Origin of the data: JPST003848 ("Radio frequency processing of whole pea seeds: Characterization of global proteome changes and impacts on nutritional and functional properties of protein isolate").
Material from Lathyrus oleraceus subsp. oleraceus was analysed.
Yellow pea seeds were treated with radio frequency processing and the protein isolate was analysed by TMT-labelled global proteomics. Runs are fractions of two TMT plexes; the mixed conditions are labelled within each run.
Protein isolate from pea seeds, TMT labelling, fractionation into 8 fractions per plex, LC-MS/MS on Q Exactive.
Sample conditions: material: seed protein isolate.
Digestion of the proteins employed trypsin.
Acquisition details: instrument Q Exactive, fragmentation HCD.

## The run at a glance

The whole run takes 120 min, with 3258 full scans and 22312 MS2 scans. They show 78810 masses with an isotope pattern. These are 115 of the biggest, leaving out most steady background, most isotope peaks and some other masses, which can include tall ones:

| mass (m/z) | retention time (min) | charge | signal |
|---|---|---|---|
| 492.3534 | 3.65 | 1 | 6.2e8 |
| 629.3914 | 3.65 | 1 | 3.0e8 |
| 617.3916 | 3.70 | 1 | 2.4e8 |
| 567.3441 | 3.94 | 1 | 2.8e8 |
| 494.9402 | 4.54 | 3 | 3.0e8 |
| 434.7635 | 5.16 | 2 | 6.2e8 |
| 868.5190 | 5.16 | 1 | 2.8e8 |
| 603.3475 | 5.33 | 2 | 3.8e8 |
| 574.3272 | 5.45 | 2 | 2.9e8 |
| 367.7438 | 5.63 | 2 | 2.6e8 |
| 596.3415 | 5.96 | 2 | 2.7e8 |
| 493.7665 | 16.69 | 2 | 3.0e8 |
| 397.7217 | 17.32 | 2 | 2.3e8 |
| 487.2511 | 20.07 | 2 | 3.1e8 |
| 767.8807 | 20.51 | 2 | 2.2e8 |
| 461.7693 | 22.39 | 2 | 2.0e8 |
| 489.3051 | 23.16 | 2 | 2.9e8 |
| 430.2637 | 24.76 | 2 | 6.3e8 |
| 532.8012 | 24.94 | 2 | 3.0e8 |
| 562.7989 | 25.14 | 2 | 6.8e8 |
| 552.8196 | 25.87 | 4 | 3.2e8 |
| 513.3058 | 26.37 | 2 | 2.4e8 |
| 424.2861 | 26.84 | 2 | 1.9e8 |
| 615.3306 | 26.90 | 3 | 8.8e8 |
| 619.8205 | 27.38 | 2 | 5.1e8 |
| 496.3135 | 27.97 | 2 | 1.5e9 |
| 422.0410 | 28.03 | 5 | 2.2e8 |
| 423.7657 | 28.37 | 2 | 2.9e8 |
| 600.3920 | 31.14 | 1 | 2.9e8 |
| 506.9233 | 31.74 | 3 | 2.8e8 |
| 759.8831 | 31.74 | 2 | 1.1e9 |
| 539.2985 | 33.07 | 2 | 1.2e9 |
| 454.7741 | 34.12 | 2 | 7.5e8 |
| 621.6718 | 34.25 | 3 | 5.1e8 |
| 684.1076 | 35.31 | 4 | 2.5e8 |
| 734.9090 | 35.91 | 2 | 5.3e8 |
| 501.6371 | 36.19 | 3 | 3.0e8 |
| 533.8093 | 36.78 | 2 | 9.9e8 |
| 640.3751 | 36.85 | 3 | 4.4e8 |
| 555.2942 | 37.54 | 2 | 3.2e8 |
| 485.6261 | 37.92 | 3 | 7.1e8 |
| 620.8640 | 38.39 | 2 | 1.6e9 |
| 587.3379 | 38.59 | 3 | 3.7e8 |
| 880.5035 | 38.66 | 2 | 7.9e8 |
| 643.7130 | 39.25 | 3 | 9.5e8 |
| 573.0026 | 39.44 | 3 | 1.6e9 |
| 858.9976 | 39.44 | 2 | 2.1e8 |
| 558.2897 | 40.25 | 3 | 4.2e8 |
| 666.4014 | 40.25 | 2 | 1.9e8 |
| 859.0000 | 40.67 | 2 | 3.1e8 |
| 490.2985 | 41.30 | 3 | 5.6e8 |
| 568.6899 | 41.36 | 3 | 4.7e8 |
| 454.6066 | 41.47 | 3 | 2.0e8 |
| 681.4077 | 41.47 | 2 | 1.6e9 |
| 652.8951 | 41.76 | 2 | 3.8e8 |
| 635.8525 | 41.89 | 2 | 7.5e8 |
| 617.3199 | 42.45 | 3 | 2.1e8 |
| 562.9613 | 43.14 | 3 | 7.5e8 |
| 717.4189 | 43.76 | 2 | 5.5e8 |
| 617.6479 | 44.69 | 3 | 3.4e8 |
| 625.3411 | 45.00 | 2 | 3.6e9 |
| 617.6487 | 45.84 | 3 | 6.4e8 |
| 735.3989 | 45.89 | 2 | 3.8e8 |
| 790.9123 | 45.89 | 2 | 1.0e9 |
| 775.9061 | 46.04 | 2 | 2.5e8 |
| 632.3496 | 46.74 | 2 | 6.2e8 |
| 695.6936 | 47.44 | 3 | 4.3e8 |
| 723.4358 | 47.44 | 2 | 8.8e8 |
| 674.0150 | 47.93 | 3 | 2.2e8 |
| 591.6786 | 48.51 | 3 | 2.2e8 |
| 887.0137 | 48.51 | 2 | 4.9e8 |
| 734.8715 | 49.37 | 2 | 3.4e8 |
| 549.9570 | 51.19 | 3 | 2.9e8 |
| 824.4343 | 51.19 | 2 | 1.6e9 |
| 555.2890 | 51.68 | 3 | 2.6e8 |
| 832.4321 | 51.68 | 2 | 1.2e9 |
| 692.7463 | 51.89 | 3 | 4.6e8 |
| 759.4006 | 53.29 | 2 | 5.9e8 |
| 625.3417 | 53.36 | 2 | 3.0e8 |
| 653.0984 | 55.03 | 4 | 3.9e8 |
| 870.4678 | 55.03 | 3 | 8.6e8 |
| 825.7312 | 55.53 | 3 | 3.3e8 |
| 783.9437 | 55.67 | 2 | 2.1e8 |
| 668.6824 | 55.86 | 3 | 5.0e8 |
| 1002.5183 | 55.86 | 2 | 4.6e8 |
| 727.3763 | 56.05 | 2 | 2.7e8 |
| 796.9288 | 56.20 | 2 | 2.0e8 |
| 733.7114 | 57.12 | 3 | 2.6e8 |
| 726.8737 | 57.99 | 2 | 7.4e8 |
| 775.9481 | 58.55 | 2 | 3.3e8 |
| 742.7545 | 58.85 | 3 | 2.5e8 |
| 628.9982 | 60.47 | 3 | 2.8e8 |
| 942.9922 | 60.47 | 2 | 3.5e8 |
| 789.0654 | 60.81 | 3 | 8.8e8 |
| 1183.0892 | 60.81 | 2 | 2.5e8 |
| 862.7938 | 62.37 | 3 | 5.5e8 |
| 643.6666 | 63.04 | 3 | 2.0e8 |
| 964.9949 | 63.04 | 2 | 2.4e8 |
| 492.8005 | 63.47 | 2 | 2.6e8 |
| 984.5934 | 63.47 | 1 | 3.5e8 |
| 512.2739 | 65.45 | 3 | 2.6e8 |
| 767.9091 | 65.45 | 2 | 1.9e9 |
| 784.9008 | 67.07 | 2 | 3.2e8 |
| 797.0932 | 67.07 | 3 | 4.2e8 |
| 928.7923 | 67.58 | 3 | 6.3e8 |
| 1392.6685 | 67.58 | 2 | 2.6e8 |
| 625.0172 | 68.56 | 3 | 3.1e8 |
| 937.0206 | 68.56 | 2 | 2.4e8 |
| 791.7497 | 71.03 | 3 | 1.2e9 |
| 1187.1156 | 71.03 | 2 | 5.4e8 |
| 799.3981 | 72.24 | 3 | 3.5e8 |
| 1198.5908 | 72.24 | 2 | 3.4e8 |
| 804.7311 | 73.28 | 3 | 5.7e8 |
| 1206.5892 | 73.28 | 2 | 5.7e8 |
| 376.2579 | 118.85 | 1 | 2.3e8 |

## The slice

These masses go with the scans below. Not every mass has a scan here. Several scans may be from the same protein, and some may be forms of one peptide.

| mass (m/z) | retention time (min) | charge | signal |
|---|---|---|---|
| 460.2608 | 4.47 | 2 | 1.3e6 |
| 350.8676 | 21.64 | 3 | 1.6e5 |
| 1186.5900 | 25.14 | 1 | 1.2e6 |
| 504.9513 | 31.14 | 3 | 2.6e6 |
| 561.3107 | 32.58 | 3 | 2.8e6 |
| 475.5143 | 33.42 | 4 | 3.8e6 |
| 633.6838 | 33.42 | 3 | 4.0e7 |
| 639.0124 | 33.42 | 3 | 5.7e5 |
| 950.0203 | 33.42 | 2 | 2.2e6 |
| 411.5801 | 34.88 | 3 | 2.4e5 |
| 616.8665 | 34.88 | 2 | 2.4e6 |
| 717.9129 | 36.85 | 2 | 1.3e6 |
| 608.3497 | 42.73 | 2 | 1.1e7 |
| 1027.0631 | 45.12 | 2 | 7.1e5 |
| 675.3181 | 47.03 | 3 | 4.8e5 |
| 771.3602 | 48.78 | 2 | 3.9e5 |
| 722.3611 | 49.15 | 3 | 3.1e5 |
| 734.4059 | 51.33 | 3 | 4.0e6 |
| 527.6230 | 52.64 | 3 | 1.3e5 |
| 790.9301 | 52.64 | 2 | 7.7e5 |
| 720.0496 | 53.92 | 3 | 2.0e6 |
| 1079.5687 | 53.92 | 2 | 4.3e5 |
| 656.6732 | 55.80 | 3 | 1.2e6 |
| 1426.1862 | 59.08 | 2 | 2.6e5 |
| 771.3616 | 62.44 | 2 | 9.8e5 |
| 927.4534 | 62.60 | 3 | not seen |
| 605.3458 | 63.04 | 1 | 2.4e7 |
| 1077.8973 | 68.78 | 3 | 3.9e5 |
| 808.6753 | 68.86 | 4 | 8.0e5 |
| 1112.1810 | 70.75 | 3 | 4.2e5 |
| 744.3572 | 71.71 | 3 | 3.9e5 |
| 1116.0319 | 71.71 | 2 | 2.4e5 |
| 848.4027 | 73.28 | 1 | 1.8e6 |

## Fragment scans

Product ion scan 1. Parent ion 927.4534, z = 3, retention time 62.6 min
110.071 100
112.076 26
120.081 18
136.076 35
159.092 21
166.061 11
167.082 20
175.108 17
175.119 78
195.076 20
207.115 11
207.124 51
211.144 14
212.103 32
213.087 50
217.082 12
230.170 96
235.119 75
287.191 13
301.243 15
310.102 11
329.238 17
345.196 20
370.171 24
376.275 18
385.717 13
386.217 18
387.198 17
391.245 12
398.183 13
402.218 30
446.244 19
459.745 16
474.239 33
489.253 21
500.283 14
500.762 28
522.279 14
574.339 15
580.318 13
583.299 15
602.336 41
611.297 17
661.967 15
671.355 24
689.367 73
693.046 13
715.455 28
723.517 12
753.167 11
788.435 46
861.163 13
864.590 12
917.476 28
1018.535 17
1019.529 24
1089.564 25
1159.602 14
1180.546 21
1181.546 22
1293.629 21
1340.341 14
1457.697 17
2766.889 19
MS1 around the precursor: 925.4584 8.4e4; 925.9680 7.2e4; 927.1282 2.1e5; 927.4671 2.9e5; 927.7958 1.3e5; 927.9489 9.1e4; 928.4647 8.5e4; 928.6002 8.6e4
Putative peptide: [+229.1629]-GDSISVETAPHYLTFSSEEIPDR picked at isotope +1
Chance of being right: 0.90
Also possible: n/a
From: allantoinase (KIW84_015483, A0A9D5H0T8)
Matched peaks:
- imm H, 110.07
- imm F, 120.08
- imm Y, 136.08
- y1, 175.12
- tag ion, 230.17
- b1, 287.19
- y3-17, 370.17
- y3, 387.20
- int(PHY), 398.18
- b2, 402.22
- b3, 489.25
- y4, 500.28
- a4, 574.34
- b4, 602.34
- b5-18, 671.36
- b5, 689.37
- b6, 788.44
- b7, 917.48
- b8, 1018.54
- b8 iso1, 1019.53
- b9, 1089.56
- y10, 1180.55
- y10 iso1, 1181.55
- y11, 1293.63

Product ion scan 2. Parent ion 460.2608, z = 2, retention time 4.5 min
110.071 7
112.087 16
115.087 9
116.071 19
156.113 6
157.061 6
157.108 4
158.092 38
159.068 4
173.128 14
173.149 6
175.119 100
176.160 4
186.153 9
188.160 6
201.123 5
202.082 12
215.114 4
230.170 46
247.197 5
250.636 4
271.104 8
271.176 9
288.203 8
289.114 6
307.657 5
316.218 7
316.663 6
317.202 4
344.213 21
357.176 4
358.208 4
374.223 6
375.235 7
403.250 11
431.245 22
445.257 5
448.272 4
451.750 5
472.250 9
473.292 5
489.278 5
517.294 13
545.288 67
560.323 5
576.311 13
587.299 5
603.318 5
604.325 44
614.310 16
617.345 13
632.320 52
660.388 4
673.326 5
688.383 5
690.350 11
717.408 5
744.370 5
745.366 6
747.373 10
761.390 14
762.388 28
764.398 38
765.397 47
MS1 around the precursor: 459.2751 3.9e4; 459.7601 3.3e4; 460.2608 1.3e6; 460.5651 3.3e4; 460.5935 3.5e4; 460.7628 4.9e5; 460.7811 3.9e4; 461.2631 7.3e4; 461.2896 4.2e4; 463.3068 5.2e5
Putative peptide: [+229.1629]-SGVSGAGR
Chance of being right: 0.90
Also possible: n/a
From: Probable N-acetyl-gamma-glutamyl-phosphate reductase, chloroplastic (KIW84_063014, A0A9D5A921)
Matched peaks:
- imm R-17, 112.09
- y1-18, 157.11
- y1-17, 158.09
- y1, 175.12
- y2-17, 215.11
- tag ion, 230.17
- b1, 317.20
- b2, 374.22
- parent-17^2, 451.75
- b3, 473.29
- b4, 560.32
- y7, 603.32
- b5, 617.35
- a6, 660.39
- b6, 688.38

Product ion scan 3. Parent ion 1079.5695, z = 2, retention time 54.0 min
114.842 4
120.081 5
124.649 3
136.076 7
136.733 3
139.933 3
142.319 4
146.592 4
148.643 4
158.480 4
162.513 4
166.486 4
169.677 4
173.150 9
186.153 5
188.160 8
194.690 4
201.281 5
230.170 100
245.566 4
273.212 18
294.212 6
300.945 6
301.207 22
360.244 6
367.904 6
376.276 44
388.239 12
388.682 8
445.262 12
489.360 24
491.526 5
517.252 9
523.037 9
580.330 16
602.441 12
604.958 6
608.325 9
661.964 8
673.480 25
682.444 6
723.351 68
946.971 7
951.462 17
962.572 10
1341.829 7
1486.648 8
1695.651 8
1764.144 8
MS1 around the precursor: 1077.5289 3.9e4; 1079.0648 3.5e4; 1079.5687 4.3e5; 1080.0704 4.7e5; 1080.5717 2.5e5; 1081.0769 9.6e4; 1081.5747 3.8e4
Putative peptide: [+229.1629]-ASGYDVESSASSDAILK[+229.1629]
Chance of being right: 0.99
Also possible: n/a
From: Sulfurtransferase (KIW84_010268, A0A9D4YKE6)
Matched peaks:
- imm Y, 136.08
- tag ion, 230.17
- a1, 273.21
- b1, 301.21
- a2, 360.24
- y1, 376.28
- b2, 388.24
- b3, 445.26
- y2, 489.36
- a4, 580.33
- y3, 602.44
- b4, 608.33
- y4, 673.48
- b5, 723.35
- b7, 951.46
- y7, 962.57

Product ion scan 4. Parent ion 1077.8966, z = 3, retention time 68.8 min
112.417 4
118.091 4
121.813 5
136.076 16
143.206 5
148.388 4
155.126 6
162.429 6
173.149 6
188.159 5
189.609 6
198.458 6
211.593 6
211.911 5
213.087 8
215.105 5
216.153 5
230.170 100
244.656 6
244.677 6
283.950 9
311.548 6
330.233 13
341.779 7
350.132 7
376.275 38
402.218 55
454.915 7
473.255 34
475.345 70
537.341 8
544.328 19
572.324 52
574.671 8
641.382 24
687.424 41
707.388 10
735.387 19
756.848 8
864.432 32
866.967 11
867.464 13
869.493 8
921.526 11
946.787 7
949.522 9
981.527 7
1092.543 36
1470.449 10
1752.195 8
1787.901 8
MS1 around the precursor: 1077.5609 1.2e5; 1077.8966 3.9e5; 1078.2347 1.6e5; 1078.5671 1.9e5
Putative peptide: [+229.1629]-GDAVYEIDPAK[+229.1629]DVEAYDAYPDVK[+229.1629] picked at isotope +1
Chance of being right: 0.99
Also possible: n/a
From: Isoflavone reductase (IFR, P52576)
Matched peaks:
- imm Y, 136.08
- int(DP), 213.09
- int(DV), 215.11
- tag ion, 230.17
- int(AYD), 350.13
- y1, 376.28
- b2, 402.22
- b3, 473.26
- y2, 475.35
- a4, 544.33
- b4, 572.32
- int(DPAK[+229.1629]), 641.38
- y4, 687.42
- a5, 707.39
- b5, 735.39
- b6, 864.43
- b12^2, 866.97
- b12^2 iso1, 867.46
- int(PAK[+229.1629]DVE), 869.49
- y6, 921.53
- b8, 1092.54

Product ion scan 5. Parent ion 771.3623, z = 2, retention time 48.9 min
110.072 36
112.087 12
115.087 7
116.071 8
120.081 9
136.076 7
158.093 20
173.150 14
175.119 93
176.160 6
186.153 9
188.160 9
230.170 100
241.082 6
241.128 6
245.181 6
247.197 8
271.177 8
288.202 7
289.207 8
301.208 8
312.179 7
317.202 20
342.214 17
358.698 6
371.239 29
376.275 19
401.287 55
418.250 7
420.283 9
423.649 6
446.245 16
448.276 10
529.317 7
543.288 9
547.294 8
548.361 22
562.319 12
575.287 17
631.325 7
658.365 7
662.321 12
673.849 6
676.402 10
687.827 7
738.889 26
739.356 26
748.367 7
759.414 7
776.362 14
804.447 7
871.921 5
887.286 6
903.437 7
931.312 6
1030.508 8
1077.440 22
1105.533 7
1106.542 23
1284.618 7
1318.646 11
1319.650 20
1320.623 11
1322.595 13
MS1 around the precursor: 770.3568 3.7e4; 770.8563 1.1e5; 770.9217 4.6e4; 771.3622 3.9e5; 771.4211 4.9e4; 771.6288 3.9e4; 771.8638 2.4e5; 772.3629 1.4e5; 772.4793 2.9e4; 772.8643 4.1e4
Putative peptide: [+229.1629]-SEESNM[+15.9949]CDLLR
Chance of being right: 0.99
Also possible: n/a
From: Alcohol dehydrogenase 1 (P12886)
Matched peaks:
- imm R-17, 112.09
- y1-17, 158.09
- y1, 175.12
- tag ion, 230.17
- y2-17, 271.18
- y2, 288.20
- a1, 289.21
- b1, 317.20
- y3, 401.29
- a2, 418.25
- b2, 446.25
- a3, 547.29
- b3, 575.29
- b4, 662.32
- parent-64^2, 739.36
- a5, 748.37
- b5, 776.36
- y8-64, 903.44
- b8-64, 1077.44

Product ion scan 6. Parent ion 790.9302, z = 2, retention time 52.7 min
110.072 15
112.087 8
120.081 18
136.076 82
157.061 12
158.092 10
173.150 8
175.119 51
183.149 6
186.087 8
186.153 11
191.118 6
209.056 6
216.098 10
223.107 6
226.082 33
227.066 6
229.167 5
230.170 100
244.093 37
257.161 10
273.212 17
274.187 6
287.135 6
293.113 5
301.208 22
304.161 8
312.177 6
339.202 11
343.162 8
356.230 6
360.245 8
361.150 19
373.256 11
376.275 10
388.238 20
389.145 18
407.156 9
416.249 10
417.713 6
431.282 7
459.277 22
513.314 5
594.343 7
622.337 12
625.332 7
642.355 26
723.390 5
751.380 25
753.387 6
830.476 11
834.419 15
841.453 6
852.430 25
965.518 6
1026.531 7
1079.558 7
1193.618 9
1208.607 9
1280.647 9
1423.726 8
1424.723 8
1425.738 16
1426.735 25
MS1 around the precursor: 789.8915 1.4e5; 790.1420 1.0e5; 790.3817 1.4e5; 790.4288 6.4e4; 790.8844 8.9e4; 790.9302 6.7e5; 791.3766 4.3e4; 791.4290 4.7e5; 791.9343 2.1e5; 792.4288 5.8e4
Putative peptide: [+229.1629]-ASAYETLNEVVR
Chance of being right: 0.99
Also possible: n/a
From: Importin subunit beta-1 (KIW84_052354, A0A9D5AHA8)
Matched peaks:
- imm R-17, 112.09
- imm Y, 136.08
- y1-17, 158.09
- y1, 175.12
- int(NE-28), 216.10
- int(NE-18), 226.08
- tag ion, 230.17
- int(NE), 244.09
- y2-17, 257.16
- a1, 273.21
- y2, 274.19
- int(YE), 293.11
- b1, 301.21
- int(NEV), 343.16
- y3-17, 356.23
- a2, 360.25
- y3, 373.26
- b2, 388.24
- a3, 431.28
- b3, 459.28
- a4, 594.34
- b4, 622.34
- a5, 723.39
- b5, 751.38
- y7, 830.48
- b6-18, 834.42
- b6, 852.43
- b7, 965.52
- b8, 1079.56
- y10, 1193.62
- b9, 1208.61
- y11, 1280.65

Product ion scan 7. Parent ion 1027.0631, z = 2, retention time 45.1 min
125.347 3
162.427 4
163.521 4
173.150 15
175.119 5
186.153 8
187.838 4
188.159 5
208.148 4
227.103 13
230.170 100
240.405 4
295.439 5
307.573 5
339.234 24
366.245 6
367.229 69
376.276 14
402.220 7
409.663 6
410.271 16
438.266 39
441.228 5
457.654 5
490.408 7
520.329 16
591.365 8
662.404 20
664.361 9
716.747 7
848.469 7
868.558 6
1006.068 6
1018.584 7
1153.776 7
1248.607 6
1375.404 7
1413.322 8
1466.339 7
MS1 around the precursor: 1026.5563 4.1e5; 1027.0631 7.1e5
Putative peptide: [+229.1629]-HAPEIEQGLADAAGSK[+229.1629] picked at isotope +1
Chance of being right: 0.99
Also possible: n/a
From: Probable N-acetyl-gamma-glutamyl-phosphate reductase, chloroplastic (KIW84_063014, A0A9D5A921)
Matched peaks:
- int(PE), 227.10
- tag ion, 230.17
- a1, 339.23
- b1, 367.23
- y1, 376.28
- a2, 410.27
- b2, 438.27
- y3, 520.33
- y4, 591.37
- y5, 662.40
- b4, 664.36
- y7, 848.47

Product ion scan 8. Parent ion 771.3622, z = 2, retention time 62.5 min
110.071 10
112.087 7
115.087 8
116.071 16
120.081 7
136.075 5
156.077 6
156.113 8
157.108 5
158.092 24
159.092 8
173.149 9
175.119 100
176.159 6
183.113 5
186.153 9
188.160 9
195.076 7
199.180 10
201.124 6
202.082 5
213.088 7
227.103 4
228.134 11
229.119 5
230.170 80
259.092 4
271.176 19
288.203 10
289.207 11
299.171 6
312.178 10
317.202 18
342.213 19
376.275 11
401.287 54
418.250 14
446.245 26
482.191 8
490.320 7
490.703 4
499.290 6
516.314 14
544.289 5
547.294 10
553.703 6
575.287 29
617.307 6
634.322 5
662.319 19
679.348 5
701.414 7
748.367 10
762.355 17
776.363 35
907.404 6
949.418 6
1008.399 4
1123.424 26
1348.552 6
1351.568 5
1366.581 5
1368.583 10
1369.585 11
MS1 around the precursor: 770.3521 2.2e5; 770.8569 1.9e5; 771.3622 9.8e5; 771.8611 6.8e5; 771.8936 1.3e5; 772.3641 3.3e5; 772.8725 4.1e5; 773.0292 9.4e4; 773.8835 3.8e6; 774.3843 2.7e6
The same precursor as scan 5, but 14 min later. Recurring here: that scan's b1, b2, b3, b4, b5, y1, y2 and y3.
Putative peptide: [+229.1629]-SEESNM[+15.9949]CDLLR
Chance of being right: 0.99
Also possible: n/a
From: Alcohol dehydrogenase 1 (P12886)
Matched peaks:
- imm R-17, 112.09
- y1-18, 157.11
- y1-17, 158.09
- y1, 175.12
- int(DL-28), 201.12
- int(SN), 202.08
- int(DL), 229.12
- tag ion, 230.17
- int(EE), 259.09
- y2-17, 271.18
- y2, 288.20
- a1, 289.21
- b1, 317.20
- y3, 401.29
- a2, 418.25
- b2, 446.25
- y4-17, 499.29
- y4, 516.31
- a3, 547.29
- b3, 575.29
- a4, 634.32
- b4, 662.32
- a5, 748.37
- parent-18^2, 762.36
- b5, 776.36
- y8-18, 949.42
- b7-18, 1008.40
- b8-18, 1123.42

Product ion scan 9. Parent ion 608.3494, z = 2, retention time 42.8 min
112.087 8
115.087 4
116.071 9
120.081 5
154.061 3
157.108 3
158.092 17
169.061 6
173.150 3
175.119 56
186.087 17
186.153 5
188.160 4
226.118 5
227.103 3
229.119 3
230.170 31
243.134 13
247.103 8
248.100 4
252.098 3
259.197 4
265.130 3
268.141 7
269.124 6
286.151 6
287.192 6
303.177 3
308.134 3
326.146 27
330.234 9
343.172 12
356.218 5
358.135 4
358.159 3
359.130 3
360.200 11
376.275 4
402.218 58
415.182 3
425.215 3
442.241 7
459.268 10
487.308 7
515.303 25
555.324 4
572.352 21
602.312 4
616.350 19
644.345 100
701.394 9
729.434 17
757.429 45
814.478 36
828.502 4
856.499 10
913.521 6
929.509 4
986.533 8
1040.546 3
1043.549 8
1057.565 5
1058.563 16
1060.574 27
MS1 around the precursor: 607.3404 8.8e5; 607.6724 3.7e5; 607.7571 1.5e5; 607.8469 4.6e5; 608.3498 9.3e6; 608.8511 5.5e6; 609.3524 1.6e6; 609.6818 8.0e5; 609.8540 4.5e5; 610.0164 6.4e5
Putative peptide: [+229.1629]-GDLELVGQR
Chance of being right: 0.75
Also possible: none of these [0.25]
Matched peaks:
- imm R-17, 112.09
- y1-18, 157.11
- y1-17, 158.09
- y1, 175.12
- int(GQ), 186.09
- int(DL), 229.12
- tag ion, 230.17
- int(LE), 243.13
- a1, 259.20
- y2-17, 286.15
- b1, 287.19
- y2, 303.18
- y3-17, 343.17
- int(LEL), 356.22
- int(DLE), 358.16
- y3, 360.20
- b2, 402.22
- y4-17, 442.24
- y4, 459.27
- a3, 487.31
- b3, 515.30
- y5-17, 555.32
- y5, 572.35
- a4, 616.35
- b4, 644.35
- y6, 701.39
- a5, 729.43
- b5, 757.43
- y7, 814.48
- a6, 828.50
- b6, 856.50
- b7, 913.52
- y8, 929.51

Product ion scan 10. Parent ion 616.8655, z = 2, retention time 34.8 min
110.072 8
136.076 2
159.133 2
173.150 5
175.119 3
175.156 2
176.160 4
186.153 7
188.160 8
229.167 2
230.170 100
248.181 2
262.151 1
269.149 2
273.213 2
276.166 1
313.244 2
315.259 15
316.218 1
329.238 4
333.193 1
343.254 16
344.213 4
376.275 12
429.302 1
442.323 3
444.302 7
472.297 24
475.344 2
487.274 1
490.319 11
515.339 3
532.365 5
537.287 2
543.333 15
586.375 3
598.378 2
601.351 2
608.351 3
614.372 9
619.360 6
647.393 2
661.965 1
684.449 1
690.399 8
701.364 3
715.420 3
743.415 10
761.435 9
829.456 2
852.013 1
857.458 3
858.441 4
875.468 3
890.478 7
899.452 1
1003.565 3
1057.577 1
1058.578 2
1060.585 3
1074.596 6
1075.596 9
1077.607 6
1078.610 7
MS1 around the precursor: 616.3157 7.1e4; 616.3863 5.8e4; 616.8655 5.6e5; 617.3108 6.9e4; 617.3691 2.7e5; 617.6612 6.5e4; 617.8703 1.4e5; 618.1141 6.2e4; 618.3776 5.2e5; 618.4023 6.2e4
Putative peptide: [+229.1629]-LEAAENK[+229.1629]
Chance of being right: 0.99
Also possible: n/a
From: allantoinase (KIW84_015483, A0A9D5H0T8)
Matched peaks:
- tag ion, 230.17
- a1, 315.26
- b1, 343.25
- y1, 376.28
- a2, 444.30
- b2, 472.30
- y2, 490.32
- a3, 515.34
- b3, 543.33
- a4, 586.38
- y3-18, 601.35
- parent-17^2, 608.35
- b4, 614.37
- y3, 619.36
- y4, 690.40
- a5, 715.42
- b5, 743.42
- y5, 761.44
- a6, 829.46
- b6, 857.46
- y6, 890.48

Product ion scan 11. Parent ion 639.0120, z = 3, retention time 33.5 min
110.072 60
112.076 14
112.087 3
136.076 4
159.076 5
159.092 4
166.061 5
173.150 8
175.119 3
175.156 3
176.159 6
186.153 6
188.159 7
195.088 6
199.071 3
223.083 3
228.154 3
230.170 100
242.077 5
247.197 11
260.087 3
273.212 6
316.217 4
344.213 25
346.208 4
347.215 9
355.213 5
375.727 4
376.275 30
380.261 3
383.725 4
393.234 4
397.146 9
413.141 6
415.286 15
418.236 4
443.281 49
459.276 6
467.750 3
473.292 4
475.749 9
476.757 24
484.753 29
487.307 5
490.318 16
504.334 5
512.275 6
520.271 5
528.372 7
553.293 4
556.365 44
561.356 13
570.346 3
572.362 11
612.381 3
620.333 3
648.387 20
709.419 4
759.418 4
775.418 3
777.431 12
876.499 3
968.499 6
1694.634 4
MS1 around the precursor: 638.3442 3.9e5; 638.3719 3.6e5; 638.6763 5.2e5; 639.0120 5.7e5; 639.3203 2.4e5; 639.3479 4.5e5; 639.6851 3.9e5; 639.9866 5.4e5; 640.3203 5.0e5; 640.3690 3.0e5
Putative peptide: [+229.1629]-NVIH[+15.9949]GSDAVESANK[+229.1629]
Chance of being right: 0.75
Also possible: none of these [0.25]
From: Nucleoside diphosphate kinase 1 (NDPK1, P47922), if the peptide is right
Matched peaks:
- imm H, 110.07
- int(SA), 159.08
- tag ion, 230.17
- int(GSD-18), 242.08
- int(GSD), 260.09
- a1, 316.22
- b1, 344.21
- b4-18^2, 346.21
- b4^2, 355.21
- y1, 376.28
- b5^2, 383.73
- int(H[+15.9949]GSD), 413.14
- a2, 415.29
- b6-18^2, 418.24
- b2, 443.28
- y2-17, 473.29
- b7-18^2, 475.75
- b7^2, 484.75
- y2, 490.32
- b8^2, 520.27
- a3, 528.37
- b3, 556.37
- y3, 561.36
- y4, 648.39
- b4, 709.42
- y5-18, 759.42
- y5, 777.43
- y6, 876.50
- b7, 968.50

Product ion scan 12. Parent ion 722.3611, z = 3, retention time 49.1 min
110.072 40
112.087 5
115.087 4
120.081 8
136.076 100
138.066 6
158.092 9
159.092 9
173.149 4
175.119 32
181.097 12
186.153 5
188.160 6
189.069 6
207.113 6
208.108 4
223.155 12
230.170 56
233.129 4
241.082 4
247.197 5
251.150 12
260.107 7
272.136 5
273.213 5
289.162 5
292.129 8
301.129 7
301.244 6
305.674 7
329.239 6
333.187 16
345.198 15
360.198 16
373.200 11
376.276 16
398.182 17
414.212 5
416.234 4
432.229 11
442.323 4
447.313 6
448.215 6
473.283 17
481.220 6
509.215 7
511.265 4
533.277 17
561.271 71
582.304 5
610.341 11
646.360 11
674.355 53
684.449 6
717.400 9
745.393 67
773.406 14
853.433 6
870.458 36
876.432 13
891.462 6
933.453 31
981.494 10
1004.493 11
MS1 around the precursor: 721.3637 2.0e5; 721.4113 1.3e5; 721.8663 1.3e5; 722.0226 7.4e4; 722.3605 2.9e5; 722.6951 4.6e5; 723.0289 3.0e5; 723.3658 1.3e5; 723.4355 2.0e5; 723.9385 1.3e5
Putative peptide: [+229.1629]-DSEIAMGAYQPYHLANR
Chance of being right: 0.99
Also possible: n/a
From: Phospholipase D (KIW84_058313, A0A9D4X3I6)
Matched peaks:
- imm H, 110.07
- imm R-17, 112.09
- imm Y, 136.08
- y1-17, 158.09
- y1, 175.12
- int(MG), 189.07
- int(HL-28), 223.16
- tag ion, 230.17
- int(HL), 251.15
- int(AMG), 260.11
- y2-17, 272.14
- y2, 289.16
- int(YQ), 292.13
- int(YH), 301.13
- y5^2, 305.67
- b1, 345.20
- y3, 360.20
- int(PYH), 398.18
- int(YHL), 414.21
- b2, 432.23
- y4, 473.28
- int(PYHL), 511.27
- a3, 533.28
- b3, 561.27
- int(PYHLA), 582.30
- y5, 610.34
- a4, 646.36
- b4, 674.36
- a5, 717.40
- b5, 745.39
- y6, 773.41
- y7-17, 853.43
- y7, 870.46
- b6, 876.43
- b7, 933.45
- y8-17, 981.49
- b8, 1004.49

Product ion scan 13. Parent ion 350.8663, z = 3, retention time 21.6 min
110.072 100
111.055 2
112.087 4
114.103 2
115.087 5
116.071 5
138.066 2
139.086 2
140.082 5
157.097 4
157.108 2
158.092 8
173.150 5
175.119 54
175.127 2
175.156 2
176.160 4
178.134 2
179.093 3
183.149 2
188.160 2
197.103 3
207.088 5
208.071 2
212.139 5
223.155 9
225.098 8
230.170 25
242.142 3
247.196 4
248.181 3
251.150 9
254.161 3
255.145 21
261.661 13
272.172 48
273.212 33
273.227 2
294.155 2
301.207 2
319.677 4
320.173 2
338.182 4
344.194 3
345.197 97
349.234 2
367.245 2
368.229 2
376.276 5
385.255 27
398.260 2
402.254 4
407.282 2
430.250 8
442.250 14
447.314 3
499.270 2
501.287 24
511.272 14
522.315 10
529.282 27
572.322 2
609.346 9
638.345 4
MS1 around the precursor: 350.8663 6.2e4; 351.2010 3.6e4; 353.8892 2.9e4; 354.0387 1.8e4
Putative peptide: [+229.1629]-DPSHLPR
Chance of being right: 0.90
Also possible: n/a
From: VOC domain-containing protein (KIW84_046429, A0A9D4XQY0)
Matched peaks:
- imm H, 110.07
- imm R-17, 112.09
- y1-18, 157.11
- y1-17, 158.09
- y1, 175.12
- int(SH-28), 197.10
- int(SH-18), 207.09
- int(HL-28), 223.16
- int(SH), 225.10
- tag ion, 230.17
- int(HL), 251.15
- y2-18, 254.16
- y2-17, 255.15
- y4^2, 261.66
- y2, 272.17
- int(SHL-18), 320.17
- int(SHL), 338.18
- b1, 345.20
- y3-18, 367.25
- y3-17, 368.23
- y3, 385.26
- b2, 442.25
- a3, 501.29
- b3-18, 511.27
- y4, 522.32
- b3, 529.28
- y5, 609.35

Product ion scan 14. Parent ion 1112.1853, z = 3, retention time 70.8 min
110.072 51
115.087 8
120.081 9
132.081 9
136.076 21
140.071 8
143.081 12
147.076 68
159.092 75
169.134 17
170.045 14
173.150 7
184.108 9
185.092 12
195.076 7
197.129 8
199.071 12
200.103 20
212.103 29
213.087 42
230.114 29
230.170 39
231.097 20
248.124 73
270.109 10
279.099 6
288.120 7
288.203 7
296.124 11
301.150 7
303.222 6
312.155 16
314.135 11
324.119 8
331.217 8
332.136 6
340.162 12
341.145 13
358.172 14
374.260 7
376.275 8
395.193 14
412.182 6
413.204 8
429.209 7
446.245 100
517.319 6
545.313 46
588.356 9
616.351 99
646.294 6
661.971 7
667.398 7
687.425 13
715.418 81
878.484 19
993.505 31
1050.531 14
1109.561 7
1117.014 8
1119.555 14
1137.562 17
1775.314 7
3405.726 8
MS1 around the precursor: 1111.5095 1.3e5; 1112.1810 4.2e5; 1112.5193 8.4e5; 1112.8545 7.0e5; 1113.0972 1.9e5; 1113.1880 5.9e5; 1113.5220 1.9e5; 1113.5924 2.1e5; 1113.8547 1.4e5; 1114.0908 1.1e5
Putative peptide: [+229.1629]-TDVAVYDGSWTEWGSHPDTPVDTAAAQTQ
Chance of being right: 0.90
Also possible: n/a
From: Sulfurtransferase (KIW84_010268, A0A9D4YKE6)
Matched peaks:
- imm H, 110.07
- int(AA-28), 115.09
- imm Y, 136.08
- int(AA), 143.08
- y1, 147.08
- imm W, 159.09
- int(PV-28), 169.13
- int(PD-28), 185.09
- int(PV), 197.13
- int(AQ), 200.10
- int(PD), 213.09
- y2-18, 230.11
- tag ion, 230.17
- y2-17, 231.10
- y2, 248.12
- int(DTA-18), 270.11
- int(YD), 279.10
- int(DTA), 288.12
- int(PDT-18), 296.12
- int(AQT), 301.15
- a1, 303.22
- int(PVD), 312.16
- int(PDT), 314.14
- b1, 331.22
- y3-18, 358.17
- int(DTPV), 413.20
- y4-18, 429.21
- b2, 446.25
- a3, 517.32
- b3, 545.31
- a4, 588.36
- b4, 616.35
- a5, 687.43
- b5, 715.42
- b6, 878.48
- b7, 993.51
- b8, 1050.53
- a9, 1109.56
- b18^2, 1117.01
- b9-18, 1119.56
- b9, 1137.56

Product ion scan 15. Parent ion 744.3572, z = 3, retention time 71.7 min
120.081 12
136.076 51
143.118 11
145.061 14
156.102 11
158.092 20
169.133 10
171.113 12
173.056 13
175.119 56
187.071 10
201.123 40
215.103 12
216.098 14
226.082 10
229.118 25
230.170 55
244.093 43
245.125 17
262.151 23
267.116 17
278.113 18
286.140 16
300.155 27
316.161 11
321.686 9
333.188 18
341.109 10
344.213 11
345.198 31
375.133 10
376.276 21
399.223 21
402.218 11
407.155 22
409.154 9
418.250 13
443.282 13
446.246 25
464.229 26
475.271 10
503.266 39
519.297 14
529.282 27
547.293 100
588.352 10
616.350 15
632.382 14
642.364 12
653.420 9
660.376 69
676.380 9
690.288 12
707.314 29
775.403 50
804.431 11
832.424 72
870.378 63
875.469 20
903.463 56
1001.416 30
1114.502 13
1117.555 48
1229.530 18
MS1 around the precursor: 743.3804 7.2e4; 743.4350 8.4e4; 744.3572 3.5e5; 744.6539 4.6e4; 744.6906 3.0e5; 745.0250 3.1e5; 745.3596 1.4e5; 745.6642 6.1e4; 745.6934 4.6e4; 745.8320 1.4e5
Putative peptide: [+229.1629]-DTTLN[+0.9840]GAVDLMYNEMASR
Chance of being right: 0.99
Also possible: n/a
From: 60S ribosomal protein L18a-2 (KIW84_015067, A0A9D5GZV6)
Matched peaks:
- imm Y, 136.08
- int(AV-28), 143.12
- int(N[+0.9840]G-28), 145.06
- y1-17, 158.09
- int(AV), 171.11
- int(N[+0.9840]G), 173.06
- y1, 175.12
- int(LN[+0.9840]-28), 201.12
- int(VD), 215.10
- int(NE-28), 216.10
- int(NE-18), 226.08
- int(LN[+0.9840]), 229.12
- tag ion, 230.17
- int(NE), 244.09
- y2-17, 245.13
- y2, 262.15
- int(YN), 278.11
- int(LN[+0.9840]G), 286.14
- y3-17, 316.16
- y3, 333.19
- b1, 345.20
- int(NEM), 375.13
- int(AVDL), 399.22
- int(YNE), 407.16
- int(MYN), 409.15
- a2, 418.25
- b2, 446.25
- y4, 464.23
- a3, 519.30
- b3-18, 529.28
- b3, 547.29
- a4, 632.38
- b4-18, 642.36
- b4, 660.38
- y6-17, 690.29
- y6, 707.31
- b5, 775.40
- a6, 804.43
- b6, 832.42
- y7, 870.38
- a7, 875.47
- b7, 903.46
- y8, 1001.42
- y9, 1114.50
- b9, 1117.56
- y10, 1229.53

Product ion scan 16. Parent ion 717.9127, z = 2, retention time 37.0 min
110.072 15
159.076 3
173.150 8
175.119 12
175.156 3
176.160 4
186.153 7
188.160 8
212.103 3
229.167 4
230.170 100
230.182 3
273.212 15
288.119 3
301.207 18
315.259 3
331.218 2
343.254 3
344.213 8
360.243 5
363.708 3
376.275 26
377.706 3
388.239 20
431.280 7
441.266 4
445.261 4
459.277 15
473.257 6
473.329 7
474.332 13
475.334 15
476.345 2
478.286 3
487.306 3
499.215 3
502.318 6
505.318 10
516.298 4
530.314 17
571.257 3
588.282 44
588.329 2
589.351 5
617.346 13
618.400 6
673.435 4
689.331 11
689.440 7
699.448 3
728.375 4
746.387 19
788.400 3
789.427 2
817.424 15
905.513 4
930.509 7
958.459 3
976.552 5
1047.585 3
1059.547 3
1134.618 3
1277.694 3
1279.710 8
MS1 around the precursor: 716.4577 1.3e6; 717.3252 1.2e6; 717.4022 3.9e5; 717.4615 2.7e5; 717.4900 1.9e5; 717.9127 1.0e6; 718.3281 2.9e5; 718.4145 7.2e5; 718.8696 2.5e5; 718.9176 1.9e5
Putative peptide: [+229.1629]-ASAASEAIEK[+229.1629]
Chance of being right: 0.99
Also possible: n/a
From: Sulfurtransferase (KIW84_010268, A0A9D4YKE6)
Matched peaks:
- tag ion, 230.17
- a1, 273.21
- int(ASE), 288.12
- b1, 301.21
- a2, 360.24
- y1, 376.28
- b2, 388.24
- a3, 431.28
- b3-18, 441.27
- b3, 459.28
- y2-18, 487.31
- a4, 502.32
- y2, 505.32
- b4, 530.31
- a5, 589.35
- b5, 617.35
- y3, 618.40
- y4, 689.44
- b6-18, 728.38
- b6, 746.39
- a7, 789.43
- b7, 817.42
- y6, 905.51
- b8, 930.51
- y7, 976.55
- y8, 1047.59
- b9, 1059.55
- y9, 1134.62

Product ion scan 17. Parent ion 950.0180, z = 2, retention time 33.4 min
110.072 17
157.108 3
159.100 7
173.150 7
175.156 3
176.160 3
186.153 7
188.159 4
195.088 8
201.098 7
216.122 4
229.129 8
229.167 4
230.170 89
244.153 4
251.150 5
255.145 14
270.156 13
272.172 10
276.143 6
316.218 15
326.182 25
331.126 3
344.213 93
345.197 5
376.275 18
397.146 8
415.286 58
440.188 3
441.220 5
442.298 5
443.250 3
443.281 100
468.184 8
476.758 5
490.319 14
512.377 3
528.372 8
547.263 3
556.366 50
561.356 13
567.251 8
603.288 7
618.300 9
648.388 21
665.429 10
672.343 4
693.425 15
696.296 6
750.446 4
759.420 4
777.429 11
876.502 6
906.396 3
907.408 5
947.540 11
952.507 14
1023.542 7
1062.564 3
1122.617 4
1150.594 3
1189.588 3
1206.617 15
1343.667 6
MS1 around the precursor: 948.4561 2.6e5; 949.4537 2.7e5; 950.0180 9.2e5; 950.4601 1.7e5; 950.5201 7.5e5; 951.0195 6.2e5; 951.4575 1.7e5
Putative peptide: [+229.1629]-NVIHGSDAVESANK[+229.1629]
Chance of being right: 0.99
Also possible: n/a
From: Nucleoside diphosphate kinase 1 (NDPK1, P47922)
Matched peaks:
- imm H, 110.07
- int(HG), 195.09
- tag ion, 230.17
- int(IH), 251.15
- a1, 316.22
- int(GSDA), 331.13
- b1, 344.21
- y1, 376.28
- int(HGSD), 397.15
- a2, 415.29
- b2, 443.28
- b7^2, 476.76
- y2, 490.32
- a3, 528.37
- b3, 556.37
- y3, 561.36
- y4, 648.39
- a4, 665.43
- y11^2, 672.34
- b4, 693.43
- b5, 750.45
- y5-18, 759.42
- y5, 777.43
- y6, 876.50
- y7, 947.54
- b7, 952.51
- b8, 1023.54
- y8, 1062.56
- b9, 1122.62
- y10-17, 1189.59
- y10, 1206.62
- y11, 1343.67

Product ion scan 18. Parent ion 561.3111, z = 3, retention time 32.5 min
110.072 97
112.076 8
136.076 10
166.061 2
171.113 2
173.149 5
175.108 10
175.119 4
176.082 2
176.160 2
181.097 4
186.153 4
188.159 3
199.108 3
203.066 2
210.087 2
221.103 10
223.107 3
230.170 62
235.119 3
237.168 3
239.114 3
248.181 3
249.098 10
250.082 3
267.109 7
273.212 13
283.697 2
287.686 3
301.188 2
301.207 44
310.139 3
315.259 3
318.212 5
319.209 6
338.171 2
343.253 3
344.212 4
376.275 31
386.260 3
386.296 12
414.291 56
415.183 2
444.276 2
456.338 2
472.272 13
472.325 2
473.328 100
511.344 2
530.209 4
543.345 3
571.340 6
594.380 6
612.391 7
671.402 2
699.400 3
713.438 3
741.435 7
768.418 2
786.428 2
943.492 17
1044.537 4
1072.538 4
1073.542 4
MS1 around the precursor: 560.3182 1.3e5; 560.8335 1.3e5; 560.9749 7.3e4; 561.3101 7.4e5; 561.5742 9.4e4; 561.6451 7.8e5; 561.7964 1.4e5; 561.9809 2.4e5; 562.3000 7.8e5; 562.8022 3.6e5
Putative peptide: [+229.1629]-ALPTESDEHPK[+229.1629]
Chance of being right: 0.99
Also possible: n/a
From: 60S ribosomal protein L18a-2 (KIW84_015067, A0A9D5GZV6)
Matched peaks:
- imm H, 110.07
- int(PT-28), 171.11
- int(PT-18), 181.10
- int(PT), 199.11
- int(SD), 203.07
- tag ion, 230.17
- int(HP), 235.12
- y2^2, 237.17
- int(EH-28), 239.11
- int(EH-18), 249.10
- int(EH), 267.11
- a1, 273.21
- b1, 301.21
- y1, 376.28
- a2, 386.30
- b2, 414.29
- int(PTES), 415.18
- y2, 473.33
- b3, 511.34
- int(PTESD), 530.21
- b4-18, 594.38
- b4, 612.39
- a5, 713.44
- b5, 741.44
- b7, 943.49
- a8, 1044.54
- b8, 1072.54
- b8 iso1, 1073.54

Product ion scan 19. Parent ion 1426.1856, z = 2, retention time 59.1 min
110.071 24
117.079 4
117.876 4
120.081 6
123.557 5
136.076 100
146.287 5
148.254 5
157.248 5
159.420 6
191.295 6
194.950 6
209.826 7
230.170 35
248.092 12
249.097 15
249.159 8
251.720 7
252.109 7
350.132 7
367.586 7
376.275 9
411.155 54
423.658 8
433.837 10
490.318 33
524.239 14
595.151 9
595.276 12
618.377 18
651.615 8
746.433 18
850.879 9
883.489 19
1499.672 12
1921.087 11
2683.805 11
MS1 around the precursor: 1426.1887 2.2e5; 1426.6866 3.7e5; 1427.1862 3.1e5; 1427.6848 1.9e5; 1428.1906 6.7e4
Putative peptide: no peptide assigned

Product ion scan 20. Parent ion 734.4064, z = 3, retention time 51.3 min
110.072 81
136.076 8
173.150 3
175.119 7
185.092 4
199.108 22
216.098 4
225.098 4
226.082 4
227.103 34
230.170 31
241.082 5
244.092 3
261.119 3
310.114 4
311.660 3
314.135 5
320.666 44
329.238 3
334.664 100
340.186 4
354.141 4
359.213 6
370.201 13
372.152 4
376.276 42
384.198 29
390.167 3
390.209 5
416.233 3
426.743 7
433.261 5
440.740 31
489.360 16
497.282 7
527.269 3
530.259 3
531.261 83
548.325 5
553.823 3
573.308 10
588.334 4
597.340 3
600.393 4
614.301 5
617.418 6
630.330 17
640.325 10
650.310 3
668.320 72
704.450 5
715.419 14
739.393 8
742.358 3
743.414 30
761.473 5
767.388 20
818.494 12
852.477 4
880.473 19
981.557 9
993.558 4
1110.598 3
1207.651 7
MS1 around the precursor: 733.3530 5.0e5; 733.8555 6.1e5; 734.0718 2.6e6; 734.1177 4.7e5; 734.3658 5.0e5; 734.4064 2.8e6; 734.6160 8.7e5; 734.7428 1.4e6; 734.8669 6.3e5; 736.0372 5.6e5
Putative peptide: [+229.1629]-EGDHVLLPEYGGSQIK[+229.1629] picked at isotope +1
Chance of being right: 0.99
Also possible: n/a
From: Protein groES (KIW84_073325, A0A9D4VQW3)
Matched peaks:
- imm H, 110.07
- imm Y, 136.08
- int(PE-28), 199.11
- int(SQ), 216.10
- int(PE), 227.10
- tag ion, 230.17
- int(GDH), 310.11
- b4^2, 334.66
- int(LPE), 340.19
- b1, 359.21
- y1, 376.28
- b5^2, 384.20
- int(PEY), 390.17
- b2, 416.23
- b6^2, 440.74
- y2, 489.36
- b7^2, 497.28
- b3, 531.26
- y3-17, 600.39
- y3, 617.42
- a4, 640.33
- b4-18, 650.31
- b4, 668.32
- y4, 704.45
- a5, 739.39
- y5, 761.47
- b5, 767.39
- y6, 818.49
- a6, 852.48
- b6, 880.47
- y7, 981.56
- b7, 993.56
- y8, 1110.60
- y9, 1207.65

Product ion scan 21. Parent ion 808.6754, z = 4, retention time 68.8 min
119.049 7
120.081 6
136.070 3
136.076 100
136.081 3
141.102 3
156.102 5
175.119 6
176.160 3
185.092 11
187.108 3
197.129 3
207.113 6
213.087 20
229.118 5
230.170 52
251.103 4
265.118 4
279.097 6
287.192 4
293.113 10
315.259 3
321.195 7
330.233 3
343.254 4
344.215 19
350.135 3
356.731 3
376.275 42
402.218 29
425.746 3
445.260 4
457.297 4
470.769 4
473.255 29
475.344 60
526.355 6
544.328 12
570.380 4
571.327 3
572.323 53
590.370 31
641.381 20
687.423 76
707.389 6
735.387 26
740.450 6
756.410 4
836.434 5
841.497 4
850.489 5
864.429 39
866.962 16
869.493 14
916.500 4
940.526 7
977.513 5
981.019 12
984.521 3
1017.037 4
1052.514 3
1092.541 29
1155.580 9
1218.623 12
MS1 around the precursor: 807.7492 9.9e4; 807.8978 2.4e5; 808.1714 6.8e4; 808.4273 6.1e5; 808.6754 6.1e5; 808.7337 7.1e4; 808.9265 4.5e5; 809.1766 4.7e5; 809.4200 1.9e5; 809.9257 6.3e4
Putative peptide: [+229.1629]-GDAVYEIDPAK[+229.1629]DVEAYDAYPDVK[+229.1629] picked at isotope +1
Chance of being right: 0.99
Also possible: n/a
From: Isoflavone reductase (IFR, P52576)
Matched peaks:
- imm Y, 136.08
- int(DP-28), 185.09
- int(DP), 213.09
- int(ID), 229.12
- tag ion, 230.17
- int(YD-28), 251.10
- int(YE-28), 265.12
- int(YD), 279.10
- b1, 287.19
- int(YE), 293.11
- y4^2, 344.22
- int(AYD), 350.14
- y1, 376.28
- b2, 402.22
- y5^2, 425.75
- a3, 445.26
- b3, 473.26
- y2, 475.34
- int(PAK[+229.1629]), 526.36
- a4, 544.33
- b4, 572.32
- y3, 590.37
- int(DPAK[+229.1629]), 641.38
- y4, 687.42
- a5, 707.39
- b5, 735.39
- int(PAK[+229.1629]DV), 740.45
- a6, 836.43
- y5, 850.49
- b6, 864.43
- b12^2, 866.96
- int(PAK[+229.1629]DVE), 869.49
- b13^2, 916.50
- b7, 977.51
- b14^2, 981.02
- b8, 1092.54
- b17^2, 1155.58

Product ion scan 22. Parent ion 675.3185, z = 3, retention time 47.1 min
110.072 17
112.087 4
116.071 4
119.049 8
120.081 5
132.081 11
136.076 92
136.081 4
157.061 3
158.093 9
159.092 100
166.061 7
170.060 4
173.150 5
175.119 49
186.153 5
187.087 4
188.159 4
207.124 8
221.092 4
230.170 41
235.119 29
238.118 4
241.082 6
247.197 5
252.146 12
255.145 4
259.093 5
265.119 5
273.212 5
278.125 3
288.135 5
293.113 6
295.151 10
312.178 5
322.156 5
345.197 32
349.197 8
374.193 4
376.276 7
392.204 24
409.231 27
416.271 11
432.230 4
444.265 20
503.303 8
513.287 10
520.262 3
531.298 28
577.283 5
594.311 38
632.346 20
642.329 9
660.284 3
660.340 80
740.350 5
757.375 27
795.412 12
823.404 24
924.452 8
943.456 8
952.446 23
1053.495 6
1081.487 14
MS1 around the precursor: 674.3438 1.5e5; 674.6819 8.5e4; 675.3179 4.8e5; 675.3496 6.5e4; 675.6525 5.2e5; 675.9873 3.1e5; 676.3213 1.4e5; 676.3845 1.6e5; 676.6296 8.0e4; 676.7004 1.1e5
Putative peptide: [+229.1629]-DVSEYEEWYGQPHR
Chance of being right: 0.99
Also possible: n/a
From: Probable N-acetyl-gamma-glutamyl-phosphate reductase, chloroplastic (KIW84_063014, A0A9D5A921)
Matched peaks:
- imm H, 110.07
- imm R-17, 112.09
- imm Y, 136.08
- y1-17, 158.09
- imm W, 159.09
- y1, 175.12
- int(PH-28), 207.12
- int(YG), 221.09
- tag ion, 230.17
- int(PH), 235.12
- int(EE-18), 241.08
- int(EE), 259.09
- int(EY-28), 265.12
- int(EY), 293.11
- y2-17, 295.15
- y2, 312.18
- b1, 345.20
- y3-17, 392.20
- y3, 409.23
- a2, 416.27
- b2, 444.27
- a3, 503.30
- b3-18, 513.29
- y4-17, 520.26
- b3, 531.30
- y5-17, 577.28
- y5, 594.31
- a4, 632.35
- b4-18, 642.33
- b4, 660.34
- y6-17, 740.35
- y6, 757.38
- a5, 795.41
- b5, 823.40
- a6, 924.45
- y7, 943.46
- b6, 952.45
- a7, 1053.50
- b7, 1081.49

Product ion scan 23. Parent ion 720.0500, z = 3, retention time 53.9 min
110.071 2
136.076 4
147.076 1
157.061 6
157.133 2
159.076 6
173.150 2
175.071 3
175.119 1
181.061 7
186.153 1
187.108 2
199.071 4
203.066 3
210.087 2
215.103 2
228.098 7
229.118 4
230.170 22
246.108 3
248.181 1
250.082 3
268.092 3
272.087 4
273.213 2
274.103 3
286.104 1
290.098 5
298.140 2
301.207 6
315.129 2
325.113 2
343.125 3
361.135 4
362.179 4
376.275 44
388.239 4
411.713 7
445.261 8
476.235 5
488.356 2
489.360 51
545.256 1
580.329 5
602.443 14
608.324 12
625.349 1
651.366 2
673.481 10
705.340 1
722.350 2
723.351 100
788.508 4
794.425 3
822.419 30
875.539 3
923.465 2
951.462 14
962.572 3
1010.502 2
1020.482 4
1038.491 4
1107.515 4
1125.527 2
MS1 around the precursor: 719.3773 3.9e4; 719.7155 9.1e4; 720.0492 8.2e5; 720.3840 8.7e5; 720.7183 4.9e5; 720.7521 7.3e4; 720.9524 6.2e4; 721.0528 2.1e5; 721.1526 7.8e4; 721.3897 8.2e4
Same neutral mass as scan 3, in a different charge state and at about the same time. The peaks in common include scan 3's b4, b5, b7, y1, y2, y3, y4 and y7.
Putative peptide: [+229.1629]-ASGYDVESSASSDAILK[+229.1629]
Chance of being right: 0.99
Also possible: n/a
From: Sulfurtransferase (KIW84_010268, A0A9D4YKE6)
Matched peaks:
- imm Y, 136.08
- int(SS-28), 147.08
- int(SS-18), 157.06
- int(SA), 159.08
- int(SS), 175.07
- int(DV-28), 187.11
- int(SD), 203.07
- int(DV), 215.10
- int(SSA-18), 228.10
- int(VE), 229.12
- tag ion, 230.17
- int(SSA), 246.11
- int(SSD-18), 272.09
- a1, 273.21
- int(SDA), 274.10
- int(SSD), 290.10
- b1, 301.21
- int(ASSD), 361.14
- y1, 376.28
- b2, 388.24
- b3, 445.26
- y2, 489.36
- a4, 580.33
- y3, 602.44
- b4, 608.32
- y4, 673.48
- b5-18, 705.34
- b5, 723.35
- y5, 788.51
- a6, 794.43
- b6, 822.42
- y6, 875.54
- a7, 923.47
- b7, 951.46
- y7, 962.57
- a8, 1010.50
- b8-18, 1020.48
- b8, 1038.49
- b9-18, 1107.52
- b9, 1125.53

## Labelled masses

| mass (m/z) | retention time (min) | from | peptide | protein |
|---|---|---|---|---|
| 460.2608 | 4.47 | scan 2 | [+229.1629]-SGVSGAGR | Probable N-acetyl-gamma-glutamyl-phosphate reductase, chloroplastic (A0A9D5A921) |
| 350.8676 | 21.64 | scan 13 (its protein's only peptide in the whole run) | [+229.1629]-DPSHLPR | VOC domain-containing protein (A0A9D4XQY0) (rests on one peptide) |
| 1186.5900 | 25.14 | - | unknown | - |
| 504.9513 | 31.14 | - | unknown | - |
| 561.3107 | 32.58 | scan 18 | [+229.1629]-ALPTESDEHPK[+229.1629] | 60S ribosomal protein L18a-2 (A0A9D5GZV6) |
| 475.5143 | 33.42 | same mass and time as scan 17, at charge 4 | [+229.1629]-NVIHGSDAVESANK[+229.1629] | NDPK1 |
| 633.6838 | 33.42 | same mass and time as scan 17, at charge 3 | [+229.1629]-NVIHGSDAVESANK[+229.1629] | NDPK1 |
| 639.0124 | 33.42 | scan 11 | [+229.1629]-NVIH[+15.9949]GSDAVESANK[+229.1629] (uncertain) | NDPK1, if the peptide is right |
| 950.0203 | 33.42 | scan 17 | [+229.1629]-NVIHGSDAVESANK[+229.1629] | NDPK1 |
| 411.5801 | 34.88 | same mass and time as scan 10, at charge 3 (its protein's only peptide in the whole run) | [+229.1629]-LEAAENK[+229.1629] | allantoinase (A0A9D5H0T8) (rests on one peptide) |
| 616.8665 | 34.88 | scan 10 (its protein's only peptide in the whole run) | [+229.1629]-LEAAENK[+229.1629] | allantoinase (A0A9D5H0T8) (rests on one peptide) |
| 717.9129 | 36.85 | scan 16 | [+229.1629]-ASAASEAIEK[+229.1629] | Sulfurtransferase (A0A9D4YKE6) |
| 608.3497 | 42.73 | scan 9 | [+229.1629]-GDLELVGQR (uncertain) | - |
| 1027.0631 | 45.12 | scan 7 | [+229.1629]-HAPEIEQGLADAAGSK[+229.1629] picked at isotope +1 | Probable N-acetyl-gamma-glutamyl-phosphate reductase, chloroplastic (A0A9D5A921) |
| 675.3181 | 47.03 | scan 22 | [+229.1629]-DVSEYEEWYGQPHR | Probable N-acetyl-gamma-glutamyl-phosphate reductase, chloroplastic (A0A9D5A921) |
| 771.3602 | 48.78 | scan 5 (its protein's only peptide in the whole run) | [+229.1629]-SEESNM[+15.9949]CDLLR | Alcohol dehydrogenase 1 (P12886) (rests on one peptide) |
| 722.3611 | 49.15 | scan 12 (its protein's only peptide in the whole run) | [+229.1629]-DSEIAMGAYQPYHLANR | Phospholipase D (A0A9D4X3I6) (rests on one peptide) |
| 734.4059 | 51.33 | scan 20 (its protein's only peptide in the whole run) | [+229.1629]-EGDHVLLPEYGGSQIK[+229.1629] picked at isotope +1 | Protein groES (A0A9D4VQW3) (rests on one peptide) |
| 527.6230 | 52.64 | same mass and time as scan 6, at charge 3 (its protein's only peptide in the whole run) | [+229.1629]-ASAYETLNEVVR | Importin subunit beta-1 (A0A9D5AHA8) (rests on one peptide) |
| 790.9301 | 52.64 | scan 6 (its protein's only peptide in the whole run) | [+229.1629]-ASAYETLNEVVR | Importin subunit beta-1 (A0A9D5AHA8) (rests on one peptide) |
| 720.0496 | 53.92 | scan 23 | [+229.1629]-ASGYDVESSASSDAILK[+229.1629] | Sulfurtransferase (A0A9D4YKE6) |
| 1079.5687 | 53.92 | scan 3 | [+229.1629]-ASGYDVESSASSDAILK[+229.1629] | Sulfurtransferase (A0A9D4YKE6) |
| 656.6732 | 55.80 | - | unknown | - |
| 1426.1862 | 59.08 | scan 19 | unknown | - |
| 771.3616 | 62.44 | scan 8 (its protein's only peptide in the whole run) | [+229.1629]-SEESNM[+15.9949]CDLLR | Alcohol dehydrogenase 1 (P12886) (rests on one peptide) |
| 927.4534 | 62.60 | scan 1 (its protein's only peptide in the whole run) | [+229.1629]-GDSISVETAPHYLTFSSEEIPDR picked at isotope +1 | allantoinase (A0A9D5H0T8) (rests on one peptide) |
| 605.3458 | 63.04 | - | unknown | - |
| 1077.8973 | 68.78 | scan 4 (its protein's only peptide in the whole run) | [+229.1629]-GDAVYEIDPAK[+229.1629]DVEAYDAYPDVK[+229.1629] picked at isotope +1 | IFR (rests on one peptide) |
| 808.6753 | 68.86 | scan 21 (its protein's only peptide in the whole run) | [+229.1629]-GDAVYEIDPAK[+229.1629]DVEAYDAYPDVK[+229.1629] picked at isotope +1 | IFR (rests on one peptide) |
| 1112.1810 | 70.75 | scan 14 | [+229.1629]-TDVAVYDGSWTEWGSHPDTPVDTAAAQTQ | Sulfurtransferase (A0A9D4YKE6) |
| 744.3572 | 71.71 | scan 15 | [+229.1629]-DTTLN[+0.9840]GAVDLMYNEMASR | 60S ribosomal protein L18a-2 (A0A9D5GZV6) |
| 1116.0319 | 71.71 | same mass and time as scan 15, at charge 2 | [+229.1629]-DTTLN[+0.9840]GAVDLMYNEMASR | 60S ribosomal protein L18a-2 (A0A9D5GZV6) |
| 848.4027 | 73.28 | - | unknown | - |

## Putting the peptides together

- Scans 1 and 10: 2 peptides of allantoinase (KIW84_015483, A0A9D5H0T8). These scans cover residues 159-165 and 316-338 of its 511 residues.
- Scans 2, 7 and 22: 3 peptides of Probable N-acetyl-gamma-glutamyl-phosphate reductase, chloroplastic (KIW84_063014, A0A9D5A921). These scans cover residues 173-186, 246-253 and 278-293 of its 413 residues.
- Scans 3, 14, 16 and 23: 3 peptides of Sulfurtransferase (KIW84_010268, A0A9D4YKE6). These scans cover residues 198-224 and 349-377 of its 377 residues.
- Scans 15 and 18: 2 peptides of 60S ribosomal protein L18a-2 (KIW84_015067, A0A9D5GZV6). These scans cover residues 48-58 and 131-148 of its 211 residues.